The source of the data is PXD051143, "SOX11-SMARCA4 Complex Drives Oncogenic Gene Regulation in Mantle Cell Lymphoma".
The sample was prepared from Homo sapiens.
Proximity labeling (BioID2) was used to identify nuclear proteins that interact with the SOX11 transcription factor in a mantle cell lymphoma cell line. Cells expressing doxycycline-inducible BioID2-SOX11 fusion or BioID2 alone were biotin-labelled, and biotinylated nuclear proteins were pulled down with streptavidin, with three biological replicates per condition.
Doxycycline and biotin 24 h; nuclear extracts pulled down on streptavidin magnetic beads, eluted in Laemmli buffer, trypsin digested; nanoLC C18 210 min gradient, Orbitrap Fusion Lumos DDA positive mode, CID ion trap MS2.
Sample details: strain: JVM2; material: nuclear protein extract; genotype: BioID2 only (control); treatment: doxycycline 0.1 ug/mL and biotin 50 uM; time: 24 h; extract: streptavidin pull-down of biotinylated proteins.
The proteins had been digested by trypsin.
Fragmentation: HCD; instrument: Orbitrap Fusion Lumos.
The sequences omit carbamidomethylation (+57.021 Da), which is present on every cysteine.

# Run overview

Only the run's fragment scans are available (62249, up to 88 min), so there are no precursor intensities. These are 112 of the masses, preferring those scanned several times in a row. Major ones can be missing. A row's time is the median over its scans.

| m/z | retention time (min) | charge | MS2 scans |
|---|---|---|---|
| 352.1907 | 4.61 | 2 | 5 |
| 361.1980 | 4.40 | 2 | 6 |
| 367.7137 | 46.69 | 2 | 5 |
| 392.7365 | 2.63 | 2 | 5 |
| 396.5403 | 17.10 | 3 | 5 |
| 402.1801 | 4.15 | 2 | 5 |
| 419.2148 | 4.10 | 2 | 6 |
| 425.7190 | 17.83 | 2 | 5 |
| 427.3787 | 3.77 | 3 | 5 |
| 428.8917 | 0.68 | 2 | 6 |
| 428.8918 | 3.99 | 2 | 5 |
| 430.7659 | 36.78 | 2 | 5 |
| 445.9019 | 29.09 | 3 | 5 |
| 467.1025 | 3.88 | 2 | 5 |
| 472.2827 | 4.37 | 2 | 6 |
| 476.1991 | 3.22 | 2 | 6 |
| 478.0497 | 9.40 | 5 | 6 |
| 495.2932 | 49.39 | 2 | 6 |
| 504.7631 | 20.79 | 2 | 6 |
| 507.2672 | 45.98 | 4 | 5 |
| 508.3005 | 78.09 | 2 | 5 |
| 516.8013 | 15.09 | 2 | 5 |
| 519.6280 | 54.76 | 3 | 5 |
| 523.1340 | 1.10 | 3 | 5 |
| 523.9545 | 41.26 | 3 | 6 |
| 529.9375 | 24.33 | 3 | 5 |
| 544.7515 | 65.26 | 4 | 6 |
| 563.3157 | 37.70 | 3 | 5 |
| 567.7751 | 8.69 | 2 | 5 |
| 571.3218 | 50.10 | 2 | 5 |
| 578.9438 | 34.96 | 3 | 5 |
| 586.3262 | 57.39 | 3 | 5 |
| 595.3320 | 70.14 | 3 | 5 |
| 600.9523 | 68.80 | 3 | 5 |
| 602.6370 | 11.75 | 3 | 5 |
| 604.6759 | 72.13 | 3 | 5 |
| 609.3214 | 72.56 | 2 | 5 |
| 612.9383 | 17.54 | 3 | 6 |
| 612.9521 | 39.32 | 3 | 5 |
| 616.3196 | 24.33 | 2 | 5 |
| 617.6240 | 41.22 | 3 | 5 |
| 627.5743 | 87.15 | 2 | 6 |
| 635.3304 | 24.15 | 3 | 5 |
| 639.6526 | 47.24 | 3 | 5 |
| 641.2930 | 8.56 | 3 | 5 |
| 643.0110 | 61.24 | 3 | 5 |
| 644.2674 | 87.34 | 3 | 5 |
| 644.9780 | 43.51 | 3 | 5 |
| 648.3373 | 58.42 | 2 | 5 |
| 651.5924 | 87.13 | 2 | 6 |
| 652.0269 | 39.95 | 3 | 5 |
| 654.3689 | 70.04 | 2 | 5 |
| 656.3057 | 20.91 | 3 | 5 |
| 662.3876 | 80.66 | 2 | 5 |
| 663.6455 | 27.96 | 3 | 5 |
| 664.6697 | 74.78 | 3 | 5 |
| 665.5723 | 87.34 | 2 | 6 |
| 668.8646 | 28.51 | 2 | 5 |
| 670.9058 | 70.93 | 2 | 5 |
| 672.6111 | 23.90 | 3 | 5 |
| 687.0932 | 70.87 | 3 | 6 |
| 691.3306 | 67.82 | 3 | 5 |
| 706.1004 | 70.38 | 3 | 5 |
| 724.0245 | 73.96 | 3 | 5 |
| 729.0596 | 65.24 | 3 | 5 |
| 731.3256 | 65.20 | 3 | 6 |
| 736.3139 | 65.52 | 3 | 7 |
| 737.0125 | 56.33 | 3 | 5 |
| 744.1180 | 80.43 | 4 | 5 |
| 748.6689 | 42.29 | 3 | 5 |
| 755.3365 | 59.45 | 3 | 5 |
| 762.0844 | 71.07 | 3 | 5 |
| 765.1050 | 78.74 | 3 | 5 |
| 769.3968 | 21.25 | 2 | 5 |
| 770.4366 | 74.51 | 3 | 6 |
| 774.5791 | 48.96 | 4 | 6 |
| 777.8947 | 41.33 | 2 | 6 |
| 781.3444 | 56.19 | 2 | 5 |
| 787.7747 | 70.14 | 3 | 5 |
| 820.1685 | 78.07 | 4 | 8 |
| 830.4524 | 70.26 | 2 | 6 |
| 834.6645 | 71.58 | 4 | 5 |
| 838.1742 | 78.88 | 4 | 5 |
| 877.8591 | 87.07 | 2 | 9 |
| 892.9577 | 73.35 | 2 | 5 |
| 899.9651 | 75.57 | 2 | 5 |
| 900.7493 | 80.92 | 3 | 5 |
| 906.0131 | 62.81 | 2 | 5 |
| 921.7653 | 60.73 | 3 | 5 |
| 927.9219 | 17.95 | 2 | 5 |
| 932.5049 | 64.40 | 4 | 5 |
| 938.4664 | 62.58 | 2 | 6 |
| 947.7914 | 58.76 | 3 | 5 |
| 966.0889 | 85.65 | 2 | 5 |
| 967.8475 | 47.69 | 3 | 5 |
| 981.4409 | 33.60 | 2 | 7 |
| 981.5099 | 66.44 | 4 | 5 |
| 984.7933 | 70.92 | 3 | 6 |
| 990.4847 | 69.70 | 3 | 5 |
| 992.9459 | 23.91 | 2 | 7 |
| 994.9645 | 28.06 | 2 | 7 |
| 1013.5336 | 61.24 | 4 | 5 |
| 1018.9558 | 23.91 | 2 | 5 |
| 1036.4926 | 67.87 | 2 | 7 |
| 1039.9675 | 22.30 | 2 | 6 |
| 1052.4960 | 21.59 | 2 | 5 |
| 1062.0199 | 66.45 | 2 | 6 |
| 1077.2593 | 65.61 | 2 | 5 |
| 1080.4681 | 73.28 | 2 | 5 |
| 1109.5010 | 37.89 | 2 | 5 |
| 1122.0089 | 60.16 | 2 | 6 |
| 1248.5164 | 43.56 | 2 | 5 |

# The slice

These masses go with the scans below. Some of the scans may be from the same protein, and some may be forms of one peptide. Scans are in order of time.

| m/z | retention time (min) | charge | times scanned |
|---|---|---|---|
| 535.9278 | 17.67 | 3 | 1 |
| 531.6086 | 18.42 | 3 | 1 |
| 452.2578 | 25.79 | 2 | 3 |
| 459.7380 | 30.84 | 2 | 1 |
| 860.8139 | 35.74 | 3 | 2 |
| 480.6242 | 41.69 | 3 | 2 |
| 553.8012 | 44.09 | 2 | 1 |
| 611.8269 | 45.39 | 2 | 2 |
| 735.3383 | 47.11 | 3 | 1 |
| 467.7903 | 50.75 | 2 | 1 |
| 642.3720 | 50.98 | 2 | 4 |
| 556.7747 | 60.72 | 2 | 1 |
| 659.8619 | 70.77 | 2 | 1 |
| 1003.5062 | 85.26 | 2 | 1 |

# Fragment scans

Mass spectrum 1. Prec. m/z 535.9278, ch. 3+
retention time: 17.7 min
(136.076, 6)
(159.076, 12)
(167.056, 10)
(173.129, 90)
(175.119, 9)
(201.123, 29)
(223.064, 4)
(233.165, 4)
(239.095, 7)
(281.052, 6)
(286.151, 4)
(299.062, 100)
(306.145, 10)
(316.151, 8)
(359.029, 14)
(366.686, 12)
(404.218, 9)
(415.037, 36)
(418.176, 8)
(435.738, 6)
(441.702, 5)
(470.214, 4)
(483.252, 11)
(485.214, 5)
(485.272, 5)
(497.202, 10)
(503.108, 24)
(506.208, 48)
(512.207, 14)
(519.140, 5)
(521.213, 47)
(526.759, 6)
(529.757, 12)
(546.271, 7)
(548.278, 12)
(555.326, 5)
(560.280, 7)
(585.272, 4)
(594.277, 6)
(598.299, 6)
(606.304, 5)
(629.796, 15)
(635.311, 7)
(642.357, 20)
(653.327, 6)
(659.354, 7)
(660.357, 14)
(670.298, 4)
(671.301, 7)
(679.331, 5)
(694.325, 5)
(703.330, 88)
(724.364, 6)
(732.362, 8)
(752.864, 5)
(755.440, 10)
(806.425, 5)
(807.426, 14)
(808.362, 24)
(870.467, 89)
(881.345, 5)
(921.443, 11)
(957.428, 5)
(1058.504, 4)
Peaks accounted for:
* 175.119 = y1
* 606.304 = y4
* 808.362 = y6
* 921.443 = y7
* 1058.504 = y8
* 529.757 = y8(2+)
* 594.277 = y9(2+)
* 629.796 = y10(2+)
* 703.330 = y11(2+)
* 752.864 = y12(2+)
* 201.123 = b2
* 585.272 = y9-18(2+)
* 694.325 = y11-18(2+)
* 173.129 = a2
* 316.151 = int. ISD
* 485.214 = int. FAEH
Potential peptides: {"TVFAEHISDECK[Methyl]R": "possible", "TVFAEHISDE[Methyl]CKR": "unlikely"}
Source protein: Large ribosomal subunit protein uL3 (RPL3, P39023)

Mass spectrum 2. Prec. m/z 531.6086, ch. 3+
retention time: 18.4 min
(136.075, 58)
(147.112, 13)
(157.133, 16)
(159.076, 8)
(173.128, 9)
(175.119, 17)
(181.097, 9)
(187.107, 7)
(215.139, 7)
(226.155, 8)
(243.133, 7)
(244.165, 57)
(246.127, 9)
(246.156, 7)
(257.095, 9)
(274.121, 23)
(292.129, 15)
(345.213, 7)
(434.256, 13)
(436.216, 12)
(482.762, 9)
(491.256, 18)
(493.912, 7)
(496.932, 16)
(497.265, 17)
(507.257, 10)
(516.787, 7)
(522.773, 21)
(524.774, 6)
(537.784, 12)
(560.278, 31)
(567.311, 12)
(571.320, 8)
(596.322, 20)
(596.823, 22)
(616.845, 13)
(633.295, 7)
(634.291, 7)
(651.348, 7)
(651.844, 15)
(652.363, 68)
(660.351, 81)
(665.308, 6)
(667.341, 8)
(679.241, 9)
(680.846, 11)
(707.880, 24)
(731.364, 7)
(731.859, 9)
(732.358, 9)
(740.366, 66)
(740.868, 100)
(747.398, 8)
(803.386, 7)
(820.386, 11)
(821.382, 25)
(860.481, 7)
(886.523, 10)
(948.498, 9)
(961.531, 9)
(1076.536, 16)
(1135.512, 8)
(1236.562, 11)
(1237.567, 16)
Peaks accounted for:
* 147.112 = y1
* 244.165 = y2
* 345.213 = y3
* 948.498 = y8
* 596.322 = y10(2+)
* 660.351 = y11(2+)
* 740.366 = y12(2+)
* 493.912 = y12(3+)
* 274.121 = b2
* 1135.512 = b9
* 226.155 = y2-18
* 651.348 = y11-18(2+)
* 731.364 = y12-18(2+)
* 731.859 = y12-17(2+)
* 246.127 = a2
* 136.075 = immonium Y
* 596.823 = y10(2+) 13C
* 732.358 = y12-17(2+) 13C
* 740.868 = y12(2+) 13C
Potential peptides: {"LCQSRPYETITPK": "confident"}
Source protein: Zinc finger protein 318 (ZNF318, Q5VUA4)

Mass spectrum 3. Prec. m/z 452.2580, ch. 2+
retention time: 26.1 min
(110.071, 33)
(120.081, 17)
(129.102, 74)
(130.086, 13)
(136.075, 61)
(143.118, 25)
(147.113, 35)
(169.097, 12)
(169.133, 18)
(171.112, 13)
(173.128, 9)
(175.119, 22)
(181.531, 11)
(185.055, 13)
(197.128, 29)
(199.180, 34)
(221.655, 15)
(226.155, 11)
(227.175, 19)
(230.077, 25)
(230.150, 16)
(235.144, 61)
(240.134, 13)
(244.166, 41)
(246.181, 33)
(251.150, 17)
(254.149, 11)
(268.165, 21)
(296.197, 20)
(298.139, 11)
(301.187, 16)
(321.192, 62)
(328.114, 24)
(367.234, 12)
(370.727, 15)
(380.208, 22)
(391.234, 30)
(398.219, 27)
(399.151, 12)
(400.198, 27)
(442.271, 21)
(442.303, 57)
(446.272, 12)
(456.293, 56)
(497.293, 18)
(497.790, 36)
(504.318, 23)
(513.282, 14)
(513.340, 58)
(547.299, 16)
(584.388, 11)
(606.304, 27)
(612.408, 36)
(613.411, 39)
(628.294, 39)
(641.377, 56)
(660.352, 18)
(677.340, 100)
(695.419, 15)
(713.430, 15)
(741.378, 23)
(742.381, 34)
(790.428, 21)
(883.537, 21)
Peaks accounted for:
* 147.113 = y1
* 244.166 = y2
* 391.234 = y3
* 504.318 = y4
* 641.377 = y5
* 321.192 = y5(2+)
* 370.727 = y6(2+)
* 400.198 = b3
* 513.282 = b4
* 660.352 = b5
* 129.102 = y1-18
* 130.086 = y1-17
* 226.155 = y2-18
* 235.144 = a2
* 398.219 = int. HLF
* 110.071 = immonium H
* 120.081 = immonium F
* 136.075 = immonium Y
Potential peptides: {"YVHLFPK": "confident"}
Source protein: U5 small nuclear ribonucleoprotein 200 kDa helicase (SNRNP200, O75643)
Probable second peptide in the scan: TKAPDDLVAPVVK, 3+, precursor 451.60. Ions: b2 230.150, y2 246.181, b3 301.187, y4 442.303, y5 513.340, y6 612.408, b6 628.294, b7 741.378

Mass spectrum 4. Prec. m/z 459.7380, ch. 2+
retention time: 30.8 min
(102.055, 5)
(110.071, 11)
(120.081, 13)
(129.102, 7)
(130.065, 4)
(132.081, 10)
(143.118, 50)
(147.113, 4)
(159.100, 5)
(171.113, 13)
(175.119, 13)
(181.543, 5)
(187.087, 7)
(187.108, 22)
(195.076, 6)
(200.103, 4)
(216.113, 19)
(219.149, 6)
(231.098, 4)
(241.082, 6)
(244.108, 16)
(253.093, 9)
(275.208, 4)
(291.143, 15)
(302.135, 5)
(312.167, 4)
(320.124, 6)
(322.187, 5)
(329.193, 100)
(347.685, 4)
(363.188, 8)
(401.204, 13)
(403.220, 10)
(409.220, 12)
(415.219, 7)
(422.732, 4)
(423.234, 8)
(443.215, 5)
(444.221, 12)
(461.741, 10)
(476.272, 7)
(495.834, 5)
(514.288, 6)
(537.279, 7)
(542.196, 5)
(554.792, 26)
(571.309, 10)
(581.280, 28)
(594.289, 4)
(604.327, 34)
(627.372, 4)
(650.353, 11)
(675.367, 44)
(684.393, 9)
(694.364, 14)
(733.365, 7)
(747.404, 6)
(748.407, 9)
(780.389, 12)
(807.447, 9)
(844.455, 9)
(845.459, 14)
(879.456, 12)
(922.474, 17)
Peaks accounted for:
* 147.113 = y1
* 363.188 = y3
* 476.272 = y4
* 604.327 = y5
* 675.367 = y6
* 244.108 = b2
* 129.102 = y1-18
* 216.113 = a2
Potential peptides: {"GWAQLTDK": "confident"}
Source protein: U5 small nuclear ribonucleoprotein 200 kDa helicase (SNRNP200, O75643)

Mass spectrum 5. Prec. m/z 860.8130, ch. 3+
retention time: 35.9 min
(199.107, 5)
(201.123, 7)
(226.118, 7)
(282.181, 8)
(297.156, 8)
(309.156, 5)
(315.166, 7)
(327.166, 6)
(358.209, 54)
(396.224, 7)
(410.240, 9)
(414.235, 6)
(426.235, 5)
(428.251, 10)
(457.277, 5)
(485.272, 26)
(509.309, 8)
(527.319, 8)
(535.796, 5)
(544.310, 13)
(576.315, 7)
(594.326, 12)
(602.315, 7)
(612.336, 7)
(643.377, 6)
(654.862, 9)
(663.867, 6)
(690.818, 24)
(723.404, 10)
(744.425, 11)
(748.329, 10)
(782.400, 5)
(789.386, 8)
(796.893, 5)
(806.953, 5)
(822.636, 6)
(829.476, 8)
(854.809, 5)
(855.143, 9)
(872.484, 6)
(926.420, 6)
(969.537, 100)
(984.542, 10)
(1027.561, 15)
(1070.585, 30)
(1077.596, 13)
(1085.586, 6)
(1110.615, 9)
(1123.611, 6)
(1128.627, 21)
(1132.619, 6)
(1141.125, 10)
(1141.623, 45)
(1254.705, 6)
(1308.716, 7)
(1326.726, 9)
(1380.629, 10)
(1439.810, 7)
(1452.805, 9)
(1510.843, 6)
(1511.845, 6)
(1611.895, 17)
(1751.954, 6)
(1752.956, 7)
Peaks accounted for:
* 358.209 = y3
* 457.277 = y4
* 544.310 = y5
* 643.377 = y6
* 744.425 = y7
* 872.484 = y8
* 969.537 = y9
* 485.272 = y9(2+)
* 1070.585 = y10
* 535.796 = y10(2+)
* 1141.623 = y11
* 1254.705 = y12
* 1452.805 = y14
* 1751.954 = y17
* 1141.125 = y23(2+)
* 201.123 = b2
* 428.251 = b5
* 527.319 = b6
* 829.476 = b9
* 1128.627 = b12
* 1326.726 = b14
* 663.867 = b14(2+)
* 1439.810 = b15
* 1510.843 = b16
* 1611.895 = b17
* 1123.611 = y11-18
* 1132.619 = y23-17(2+)
* 282.181 = b3-18
* 410.240 = b5-18
* 509.309 = b6-18
* 1110.615 = b12-18
* 1308.716 = b14-18
* 654.862 = b14-18(2+)
* 854.809 = p-18(3+)
* 855.143 = p-17(3+)
* 199.107 = int. PT
* 226.118 = int. PQ
* 309.156 = int. TPQ-18
* 315.166 = int. SVGA
* 327.166 = int. TPQ
* 414.235 = int. SKPT
* 426.235 = int. PQTV
* 612.336 = int. PQTVSV
* 1511.845 = b16 13C
* 1752.956 = y17 13C
Potential peptides: {"LSVGAVSSKPTTPTIATPQTVSVPNK": "confident"}
Source protein: Transcription initiation factor TFIID subunit 9B (TAF9B, Q9HBM6)

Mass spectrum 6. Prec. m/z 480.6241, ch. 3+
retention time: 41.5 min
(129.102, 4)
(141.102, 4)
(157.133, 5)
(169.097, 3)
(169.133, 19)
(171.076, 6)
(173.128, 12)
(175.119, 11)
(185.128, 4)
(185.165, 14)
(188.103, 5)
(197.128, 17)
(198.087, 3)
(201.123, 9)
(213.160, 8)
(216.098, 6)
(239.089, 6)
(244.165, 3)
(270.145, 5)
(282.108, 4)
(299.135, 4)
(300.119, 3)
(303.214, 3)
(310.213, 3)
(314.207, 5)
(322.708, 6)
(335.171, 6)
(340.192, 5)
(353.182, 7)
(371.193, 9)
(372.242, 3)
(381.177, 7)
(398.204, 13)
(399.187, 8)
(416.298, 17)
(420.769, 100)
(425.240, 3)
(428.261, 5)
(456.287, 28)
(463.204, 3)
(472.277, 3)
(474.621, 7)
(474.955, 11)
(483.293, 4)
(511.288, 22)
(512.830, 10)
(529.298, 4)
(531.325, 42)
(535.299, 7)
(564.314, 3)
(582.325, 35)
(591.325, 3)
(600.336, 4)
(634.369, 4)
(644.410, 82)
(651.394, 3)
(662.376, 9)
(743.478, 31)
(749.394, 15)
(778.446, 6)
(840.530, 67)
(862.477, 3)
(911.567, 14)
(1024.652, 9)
Peaks accounted for:
* 175.119 = y1
* 303.214 = y2
* 416.298 = y3
* 531.325 = y4
* 644.410 = y5
* 322.708 = y5(2+)
* 743.478 = y6
* 372.242 = y6(2+)
* 840.530 = y7
* 420.769 = y7(2+)
* 911.567 = y8
* 456.287 = y8(2+)
* 1024.652 = y9
* 512.830 = y9(2+)
* 216.098 = b2
* 529.298 = b5
* 600.336 = b6
* 198.087 = b2-18
* 299.135 = b3-18
* 300.119 = b3-17
* 398.204 = b4-18
* 399.187 = b4-17
* 511.288 = b5-18
* 582.325 = b6-18
* 778.446 = b8-18
* 188.103 = a2
* 474.621 = p-18(3+)
* 141.102 = int. AP-28
* 157.133 = int. LA-28
* 169.097 = int. AP
* 169.133 = int. PV-28
* 173.128 = int. TV-28
* 185.128 = int. LA
* 185.165 = int. VL-28
* 197.128 = int. PV
* 201.123 = int. TV
* 213.160 = int. VL
* 310.213 = int. PVI
* 314.207 = int. TVL
* 425.240 = int. PVID
* 474.955 = p-18(3+) 13C
Potential peptides: {"QSTVLAPVIDLKR": "confident"}
Source protein: Splicing factor 45 (RBM17, Q96I25)

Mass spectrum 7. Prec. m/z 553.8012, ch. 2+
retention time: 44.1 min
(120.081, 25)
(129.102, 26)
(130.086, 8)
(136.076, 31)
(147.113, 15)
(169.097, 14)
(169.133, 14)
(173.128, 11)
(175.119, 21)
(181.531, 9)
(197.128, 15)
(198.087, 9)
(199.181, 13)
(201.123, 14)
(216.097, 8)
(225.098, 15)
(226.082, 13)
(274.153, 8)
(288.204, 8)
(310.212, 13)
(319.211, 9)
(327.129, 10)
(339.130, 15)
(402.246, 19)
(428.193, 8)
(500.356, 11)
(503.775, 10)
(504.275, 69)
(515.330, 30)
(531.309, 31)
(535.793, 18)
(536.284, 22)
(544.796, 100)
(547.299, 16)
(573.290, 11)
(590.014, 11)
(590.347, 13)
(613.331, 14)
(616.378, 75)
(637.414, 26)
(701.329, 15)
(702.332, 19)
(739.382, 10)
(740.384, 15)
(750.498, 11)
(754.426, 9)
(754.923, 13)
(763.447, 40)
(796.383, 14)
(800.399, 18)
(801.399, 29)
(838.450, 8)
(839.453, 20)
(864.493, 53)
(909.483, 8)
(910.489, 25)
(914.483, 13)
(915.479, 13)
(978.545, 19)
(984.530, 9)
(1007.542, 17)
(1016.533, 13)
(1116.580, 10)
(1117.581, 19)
Peaks accounted for:
* 175.119 = y1
* 288.204 = y2
* 402.246 = y3
* 515.330 = y4
* 616.378 = y5
* 763.447 = y6
* 864.493 = y7
* 978.545 = y8
* 225.098 = b2-18
* 226.082 = b2-17
* 327.129 = b3-17
* 544.796 = p-18(2+)
* 120.081 = immonium F
Potential peptides: {"QNTFTLNLR": "confident"}
Source protein: B-cell receptor CD22 (CD22, P20273)

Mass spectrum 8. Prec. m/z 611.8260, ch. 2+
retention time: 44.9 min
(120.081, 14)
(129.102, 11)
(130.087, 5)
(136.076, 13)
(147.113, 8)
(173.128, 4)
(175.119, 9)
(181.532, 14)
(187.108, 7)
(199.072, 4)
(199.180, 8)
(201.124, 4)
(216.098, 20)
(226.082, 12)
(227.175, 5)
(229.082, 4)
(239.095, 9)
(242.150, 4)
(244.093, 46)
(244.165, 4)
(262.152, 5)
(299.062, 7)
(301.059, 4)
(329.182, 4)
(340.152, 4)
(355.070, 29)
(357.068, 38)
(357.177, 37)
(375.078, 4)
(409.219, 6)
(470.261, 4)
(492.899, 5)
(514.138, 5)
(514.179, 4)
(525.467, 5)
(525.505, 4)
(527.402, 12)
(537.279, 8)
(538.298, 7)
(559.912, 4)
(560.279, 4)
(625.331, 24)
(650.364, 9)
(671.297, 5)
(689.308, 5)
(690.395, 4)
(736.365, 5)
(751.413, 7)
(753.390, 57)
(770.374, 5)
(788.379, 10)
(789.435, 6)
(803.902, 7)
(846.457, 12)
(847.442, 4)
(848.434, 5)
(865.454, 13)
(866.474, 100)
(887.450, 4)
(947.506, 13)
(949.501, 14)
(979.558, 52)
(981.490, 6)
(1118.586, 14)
Peaks accounted for:
* 175.119 = y1
* 262.152 = y2
* 538.298 = y4
* 625.331 = y5
* 753.390 = y6
* 866.474 = y7
* 979.558 = y8
* 244.093 = b2
* 357.177 = b3
* 470.261 = b4
* 736.365 = y6-17
* 226.082 = b2-18
* 340.152 = b3-17
* 216.098 = a2
* 329.182 = a3
* 173.128 = int. LS-28
* 199.180 = int. II-28
* 201.124 = int. LS
* 227.175 = int. II
* 242.150 = int. IQ
* 136.076 = immonium Y
Potential peptides: {"NEIIQSYLSR": "confident"}
Source protein: Mediator of RNA polymerase II transcription subunit 26 (MED26, O95402)

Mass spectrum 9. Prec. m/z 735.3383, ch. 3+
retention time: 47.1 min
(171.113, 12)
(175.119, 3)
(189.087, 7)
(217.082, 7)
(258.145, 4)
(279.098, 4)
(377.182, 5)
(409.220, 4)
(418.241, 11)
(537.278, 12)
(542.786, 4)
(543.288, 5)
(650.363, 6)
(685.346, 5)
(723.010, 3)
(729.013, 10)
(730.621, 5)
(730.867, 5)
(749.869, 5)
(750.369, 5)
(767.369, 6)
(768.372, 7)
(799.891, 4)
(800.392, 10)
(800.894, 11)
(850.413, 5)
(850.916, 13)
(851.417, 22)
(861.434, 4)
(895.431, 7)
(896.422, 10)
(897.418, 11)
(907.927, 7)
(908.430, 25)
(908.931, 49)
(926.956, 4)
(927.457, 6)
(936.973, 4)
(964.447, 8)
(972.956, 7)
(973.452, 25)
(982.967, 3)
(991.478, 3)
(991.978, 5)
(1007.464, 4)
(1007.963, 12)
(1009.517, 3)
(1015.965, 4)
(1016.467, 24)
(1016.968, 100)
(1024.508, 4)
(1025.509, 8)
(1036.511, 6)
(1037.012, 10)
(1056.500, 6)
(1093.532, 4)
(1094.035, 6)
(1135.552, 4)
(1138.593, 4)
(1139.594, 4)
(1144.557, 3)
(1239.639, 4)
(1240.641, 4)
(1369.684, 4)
Peaks accounted for: -
Potential peptides: unknown

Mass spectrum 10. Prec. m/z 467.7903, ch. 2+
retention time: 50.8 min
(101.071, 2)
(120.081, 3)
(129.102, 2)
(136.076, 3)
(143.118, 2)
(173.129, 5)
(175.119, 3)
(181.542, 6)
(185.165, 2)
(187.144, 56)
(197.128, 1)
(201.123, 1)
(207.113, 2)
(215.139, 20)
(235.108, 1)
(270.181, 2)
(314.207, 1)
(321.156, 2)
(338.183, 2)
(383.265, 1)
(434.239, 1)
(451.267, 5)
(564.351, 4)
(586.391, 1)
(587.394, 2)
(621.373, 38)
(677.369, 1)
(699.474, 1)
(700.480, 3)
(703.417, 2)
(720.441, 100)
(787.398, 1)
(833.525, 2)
Peaks accounted for:
* 175.119 = y1
* 338.183 = y2
* 451.267 = y3
* 564.351 = y4
* 621.373 = y5
* 720.441 = y6
* 833.525 = y7
* 215.139 = b2
* 314.207 = b3
* 321.156 = y2-17
* 434.239 = y3-17
* 703.417 = y6-17
* 197.128 = b2-18
* 187.144 = a2
* 270.181 = int. IVG
* 383.265 = int. IVGL
* 136.076 = immonium Y
Potential peptides: {"TIVGLLYR": "confident"}
Source protein: Probable helicase senataxin (SETX, Q7Z333)

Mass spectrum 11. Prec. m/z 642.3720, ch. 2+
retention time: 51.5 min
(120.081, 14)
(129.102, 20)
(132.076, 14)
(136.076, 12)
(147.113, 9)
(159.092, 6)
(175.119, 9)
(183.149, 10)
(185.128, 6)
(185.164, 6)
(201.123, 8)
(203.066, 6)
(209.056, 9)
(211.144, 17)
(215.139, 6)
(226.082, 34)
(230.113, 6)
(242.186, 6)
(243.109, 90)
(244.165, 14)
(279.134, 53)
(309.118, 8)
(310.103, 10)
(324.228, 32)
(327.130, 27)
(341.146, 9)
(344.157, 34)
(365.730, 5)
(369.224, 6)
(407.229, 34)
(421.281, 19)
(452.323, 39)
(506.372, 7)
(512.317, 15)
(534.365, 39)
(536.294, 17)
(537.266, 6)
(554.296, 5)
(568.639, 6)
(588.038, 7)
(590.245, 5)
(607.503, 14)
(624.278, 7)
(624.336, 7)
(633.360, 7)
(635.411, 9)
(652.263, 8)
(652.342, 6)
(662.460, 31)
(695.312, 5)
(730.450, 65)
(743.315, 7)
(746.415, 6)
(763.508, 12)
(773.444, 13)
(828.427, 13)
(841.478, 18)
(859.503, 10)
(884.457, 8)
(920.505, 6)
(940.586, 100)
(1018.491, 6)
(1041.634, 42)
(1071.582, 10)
Peaks accounted for:
* 279.134 = y2
* 407.229 = y3
* 730.450 = y6
* 365.730 = y6(2+)
* 940.586 = y8
* 1041.634 = y9
* 243.109 = b2
* 344.157 = b3
* 554.296 = b5
* 512.317 = y9-18(2+)
* 226.082 = b2-17
* 327.130 = b3-17
* 537.266 = b5-17
* 746.415 = b7-18
* 859.503 = b8-18
* 633.360 = p-18(2+)
* 183.149 = int. PL-28
* 211.144 = int. PL
* 230.113 = int. QT
* 242.186 = int. IK
* 324.228 = int. LPL
* 421.281 = int. PLPL
* 452.323 = int. PLIK
* 534.365 = int. PLPLI
* 662.460 = int. PLPLIK
* 136.076 = immonium Y
Potential peptides: {"NQTPLPLIKPY": "confident"}
Source protein: Transcription initiation factor TFIID subunit 9B (TAF9B, Q9HBM6) (or a close relative)

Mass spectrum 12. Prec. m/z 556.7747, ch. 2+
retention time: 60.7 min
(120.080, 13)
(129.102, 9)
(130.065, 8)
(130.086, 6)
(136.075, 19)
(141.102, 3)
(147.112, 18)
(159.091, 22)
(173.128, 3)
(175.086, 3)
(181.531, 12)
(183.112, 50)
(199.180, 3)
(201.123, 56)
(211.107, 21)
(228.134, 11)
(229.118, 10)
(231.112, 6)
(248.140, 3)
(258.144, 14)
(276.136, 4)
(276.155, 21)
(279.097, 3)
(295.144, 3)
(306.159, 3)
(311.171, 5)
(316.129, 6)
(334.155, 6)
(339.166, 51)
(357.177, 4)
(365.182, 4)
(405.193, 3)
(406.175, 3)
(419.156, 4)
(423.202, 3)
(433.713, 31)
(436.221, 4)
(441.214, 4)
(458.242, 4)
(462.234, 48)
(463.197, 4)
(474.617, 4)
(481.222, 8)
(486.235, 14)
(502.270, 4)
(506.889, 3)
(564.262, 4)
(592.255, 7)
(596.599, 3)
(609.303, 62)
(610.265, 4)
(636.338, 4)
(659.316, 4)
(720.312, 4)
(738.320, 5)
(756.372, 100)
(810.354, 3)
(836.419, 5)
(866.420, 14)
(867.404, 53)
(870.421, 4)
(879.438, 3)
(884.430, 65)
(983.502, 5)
Peaks accounted for:
* 147.112 = y1
* 276.155 = y2
* 462.234 = y3
* 609.303 = y4
* 756.372 = y5
* 884.430 = y6
* 983.502 = y7
* 229.118 = b2
* 357.177 = b3
* 129.102 = y1-18
* 130.086 = y1-17
* 258.144 = y2-18
* 866.420 = y6-18
* 867.404 = y6-17
* 433.713 = y6-18(2+)
* 211.107 = b2-18
* 339.166 = b3-18
* 486.235 = b4-18
* 201.123 = a2
* 228.134 = int. VQ
* 248.140 = int. QF-28
* 276.136 = int. QF
* 295.144 = int. FF
* 306.159 = int. FW-28
* 316.129 = int. WE
* 334.155 = int. FW
* 423.202 = int. QFF
* 463.197 = int. FWE
* 481.222 = int. FFW
* 610.265 = int. FFWE
* 120.080 = immonium F
* 159.091 = immonium W
Potential peptides: {"EVQFFWEK": "confident"}
Source protein: B-cell receptor CD22 (CD22, P20273)

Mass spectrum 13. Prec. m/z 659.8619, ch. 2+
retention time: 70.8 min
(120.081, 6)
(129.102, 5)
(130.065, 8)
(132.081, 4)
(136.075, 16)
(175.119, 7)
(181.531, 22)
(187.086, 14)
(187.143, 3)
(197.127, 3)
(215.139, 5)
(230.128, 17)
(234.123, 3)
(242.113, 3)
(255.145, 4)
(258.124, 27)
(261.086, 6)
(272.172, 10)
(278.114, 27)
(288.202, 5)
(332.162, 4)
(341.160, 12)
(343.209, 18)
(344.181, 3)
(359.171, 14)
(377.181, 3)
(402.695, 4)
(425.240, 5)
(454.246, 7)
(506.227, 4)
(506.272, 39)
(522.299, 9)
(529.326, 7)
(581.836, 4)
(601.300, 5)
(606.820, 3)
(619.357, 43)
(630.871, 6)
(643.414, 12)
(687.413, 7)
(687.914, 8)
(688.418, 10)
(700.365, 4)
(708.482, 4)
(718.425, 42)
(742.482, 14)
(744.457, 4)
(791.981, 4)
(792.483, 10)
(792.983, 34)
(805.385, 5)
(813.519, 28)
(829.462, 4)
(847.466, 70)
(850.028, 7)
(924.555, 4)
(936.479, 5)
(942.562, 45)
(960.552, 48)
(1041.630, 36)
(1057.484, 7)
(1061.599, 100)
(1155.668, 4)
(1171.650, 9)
Peaks accounted for:
* 175.119 = y1
* 272.172 = y2
* 343.209 = y3
* 506.272 = y4
* 619.357 = y5
* 718.425 = y6
* 847.466 = y7
* 960.552 = y8
* 1061.599 = y9
* 258.124 = b2
* 359.171 = b3
* 601.300 = b5
* 700.365 = b6
* 255.145 = y2-17
* 829.462 = y7-18
* 522.299 = y9-18(2+)
* 341.160 = b3-18
* 454.246 = b4-18
* 230.128 = a2
* 187.143 = int. TL-28
* 197.127 = int. TL-18
* 215.139 = int. TL
* 332.162 = int. YAP
* 344.181 = int. TLE
* 136.075 = immonium Y
Potential peptides: {"AWTLEVLYAPR": "confident"}
Source protein: B-cell receptor CD22 (CD22, P20273)

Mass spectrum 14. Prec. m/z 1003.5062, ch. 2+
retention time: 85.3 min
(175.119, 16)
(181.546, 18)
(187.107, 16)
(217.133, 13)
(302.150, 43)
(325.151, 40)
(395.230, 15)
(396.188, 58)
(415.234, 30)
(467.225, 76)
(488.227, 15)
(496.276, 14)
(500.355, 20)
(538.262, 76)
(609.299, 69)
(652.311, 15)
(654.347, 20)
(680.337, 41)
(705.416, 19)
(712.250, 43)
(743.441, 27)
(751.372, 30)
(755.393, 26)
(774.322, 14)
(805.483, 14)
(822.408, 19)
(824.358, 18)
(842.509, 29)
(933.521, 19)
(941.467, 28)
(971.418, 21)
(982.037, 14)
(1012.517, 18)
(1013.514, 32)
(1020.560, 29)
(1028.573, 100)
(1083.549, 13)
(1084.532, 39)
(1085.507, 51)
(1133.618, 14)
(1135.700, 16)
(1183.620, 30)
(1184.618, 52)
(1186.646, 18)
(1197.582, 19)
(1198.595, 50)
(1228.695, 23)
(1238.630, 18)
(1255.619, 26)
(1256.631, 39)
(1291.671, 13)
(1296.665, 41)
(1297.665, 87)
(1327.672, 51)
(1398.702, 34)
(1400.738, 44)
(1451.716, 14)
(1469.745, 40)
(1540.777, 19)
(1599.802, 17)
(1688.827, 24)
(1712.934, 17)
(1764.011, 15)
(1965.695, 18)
Peaks accounted for:
* 395.230 = y3
* 496.276 = y4
* 654.347 = y6
* 755.393 = y7
* 941.467 = y8
* 1012.517 = y9
* 1083.549 = y10
* 1255.619 = y12
* 325.151 = b4
* 396.188 = b5
* 467.225 = b6
* 538.262 = b7
* 609.299 = b8
* 680.337 = b9
* 751.372 = b10
* 822.408 = b11
* 1451.716 = y15-17
* 1256.631 = y12 13C
Potential peptides: {"[Gln->pyro-Glu]-QAAAAAAAAAATAAWTGTTFTK": "confident"}
Source protein: Zinc finger RNA-binding protein (ZFR, Q96KR1)

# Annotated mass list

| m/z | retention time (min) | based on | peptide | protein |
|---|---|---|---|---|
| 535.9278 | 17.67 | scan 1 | TVFAEHISDECK[Methyl]R (site uncertain) | RPL3 |
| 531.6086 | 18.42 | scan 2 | LCQSRPYETITPK | ZNF318 |
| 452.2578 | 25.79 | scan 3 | YVHLFPK | SNRNP200 |
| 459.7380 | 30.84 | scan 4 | GWAQLTDK | SNRNP200 |
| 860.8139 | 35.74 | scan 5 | LSVGAVSSKPTTPTIATPQTVSVPNK | TAF9B |
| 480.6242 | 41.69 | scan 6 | QSTVLAPVIDLKR | RBM17 |
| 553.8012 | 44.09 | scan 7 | QNTFTLNLR | CD22 |
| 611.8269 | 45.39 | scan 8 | NEIIQSYLSR | MED26 |
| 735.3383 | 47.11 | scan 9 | not assigned | - |
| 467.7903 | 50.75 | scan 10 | TIVGLLYR | SETX |
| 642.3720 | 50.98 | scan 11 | NQTPLPLIKPY | TAF9B (or a close relative) |
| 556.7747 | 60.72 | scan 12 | EVQFFWEK | CD22 |
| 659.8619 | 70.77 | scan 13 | AWTLEVLYAPR | CD22 |
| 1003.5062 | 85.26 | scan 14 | [Gln->pyro-Glu]-QAAAAAAAAAATAAWTGTTFTK | ZFR |

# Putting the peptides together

- Scans 3 and 4: 2 peptides of U5 small nuclear ribonucleoprotein 200 kDa helicase (SNRNP200, O75643). These scans cover residues 1103-1110 and 1177-1183 of its 2136 residues.
- Scans 5 and 11: 2 peptides of Transcription initiation factor TFIID subunit 9B (TAF9B, Q9HBM6). These scans cover residues 100-110 and 146-171 of its 251 residues. 1 of the peptides could also come from a close relative.
- Scans 7, 12 and 13: 3 peptides of B-cell receptor CD22 (CD22, P20273). These scans cover residues 289-297, 538-545 and 584-594 of its 847 residues.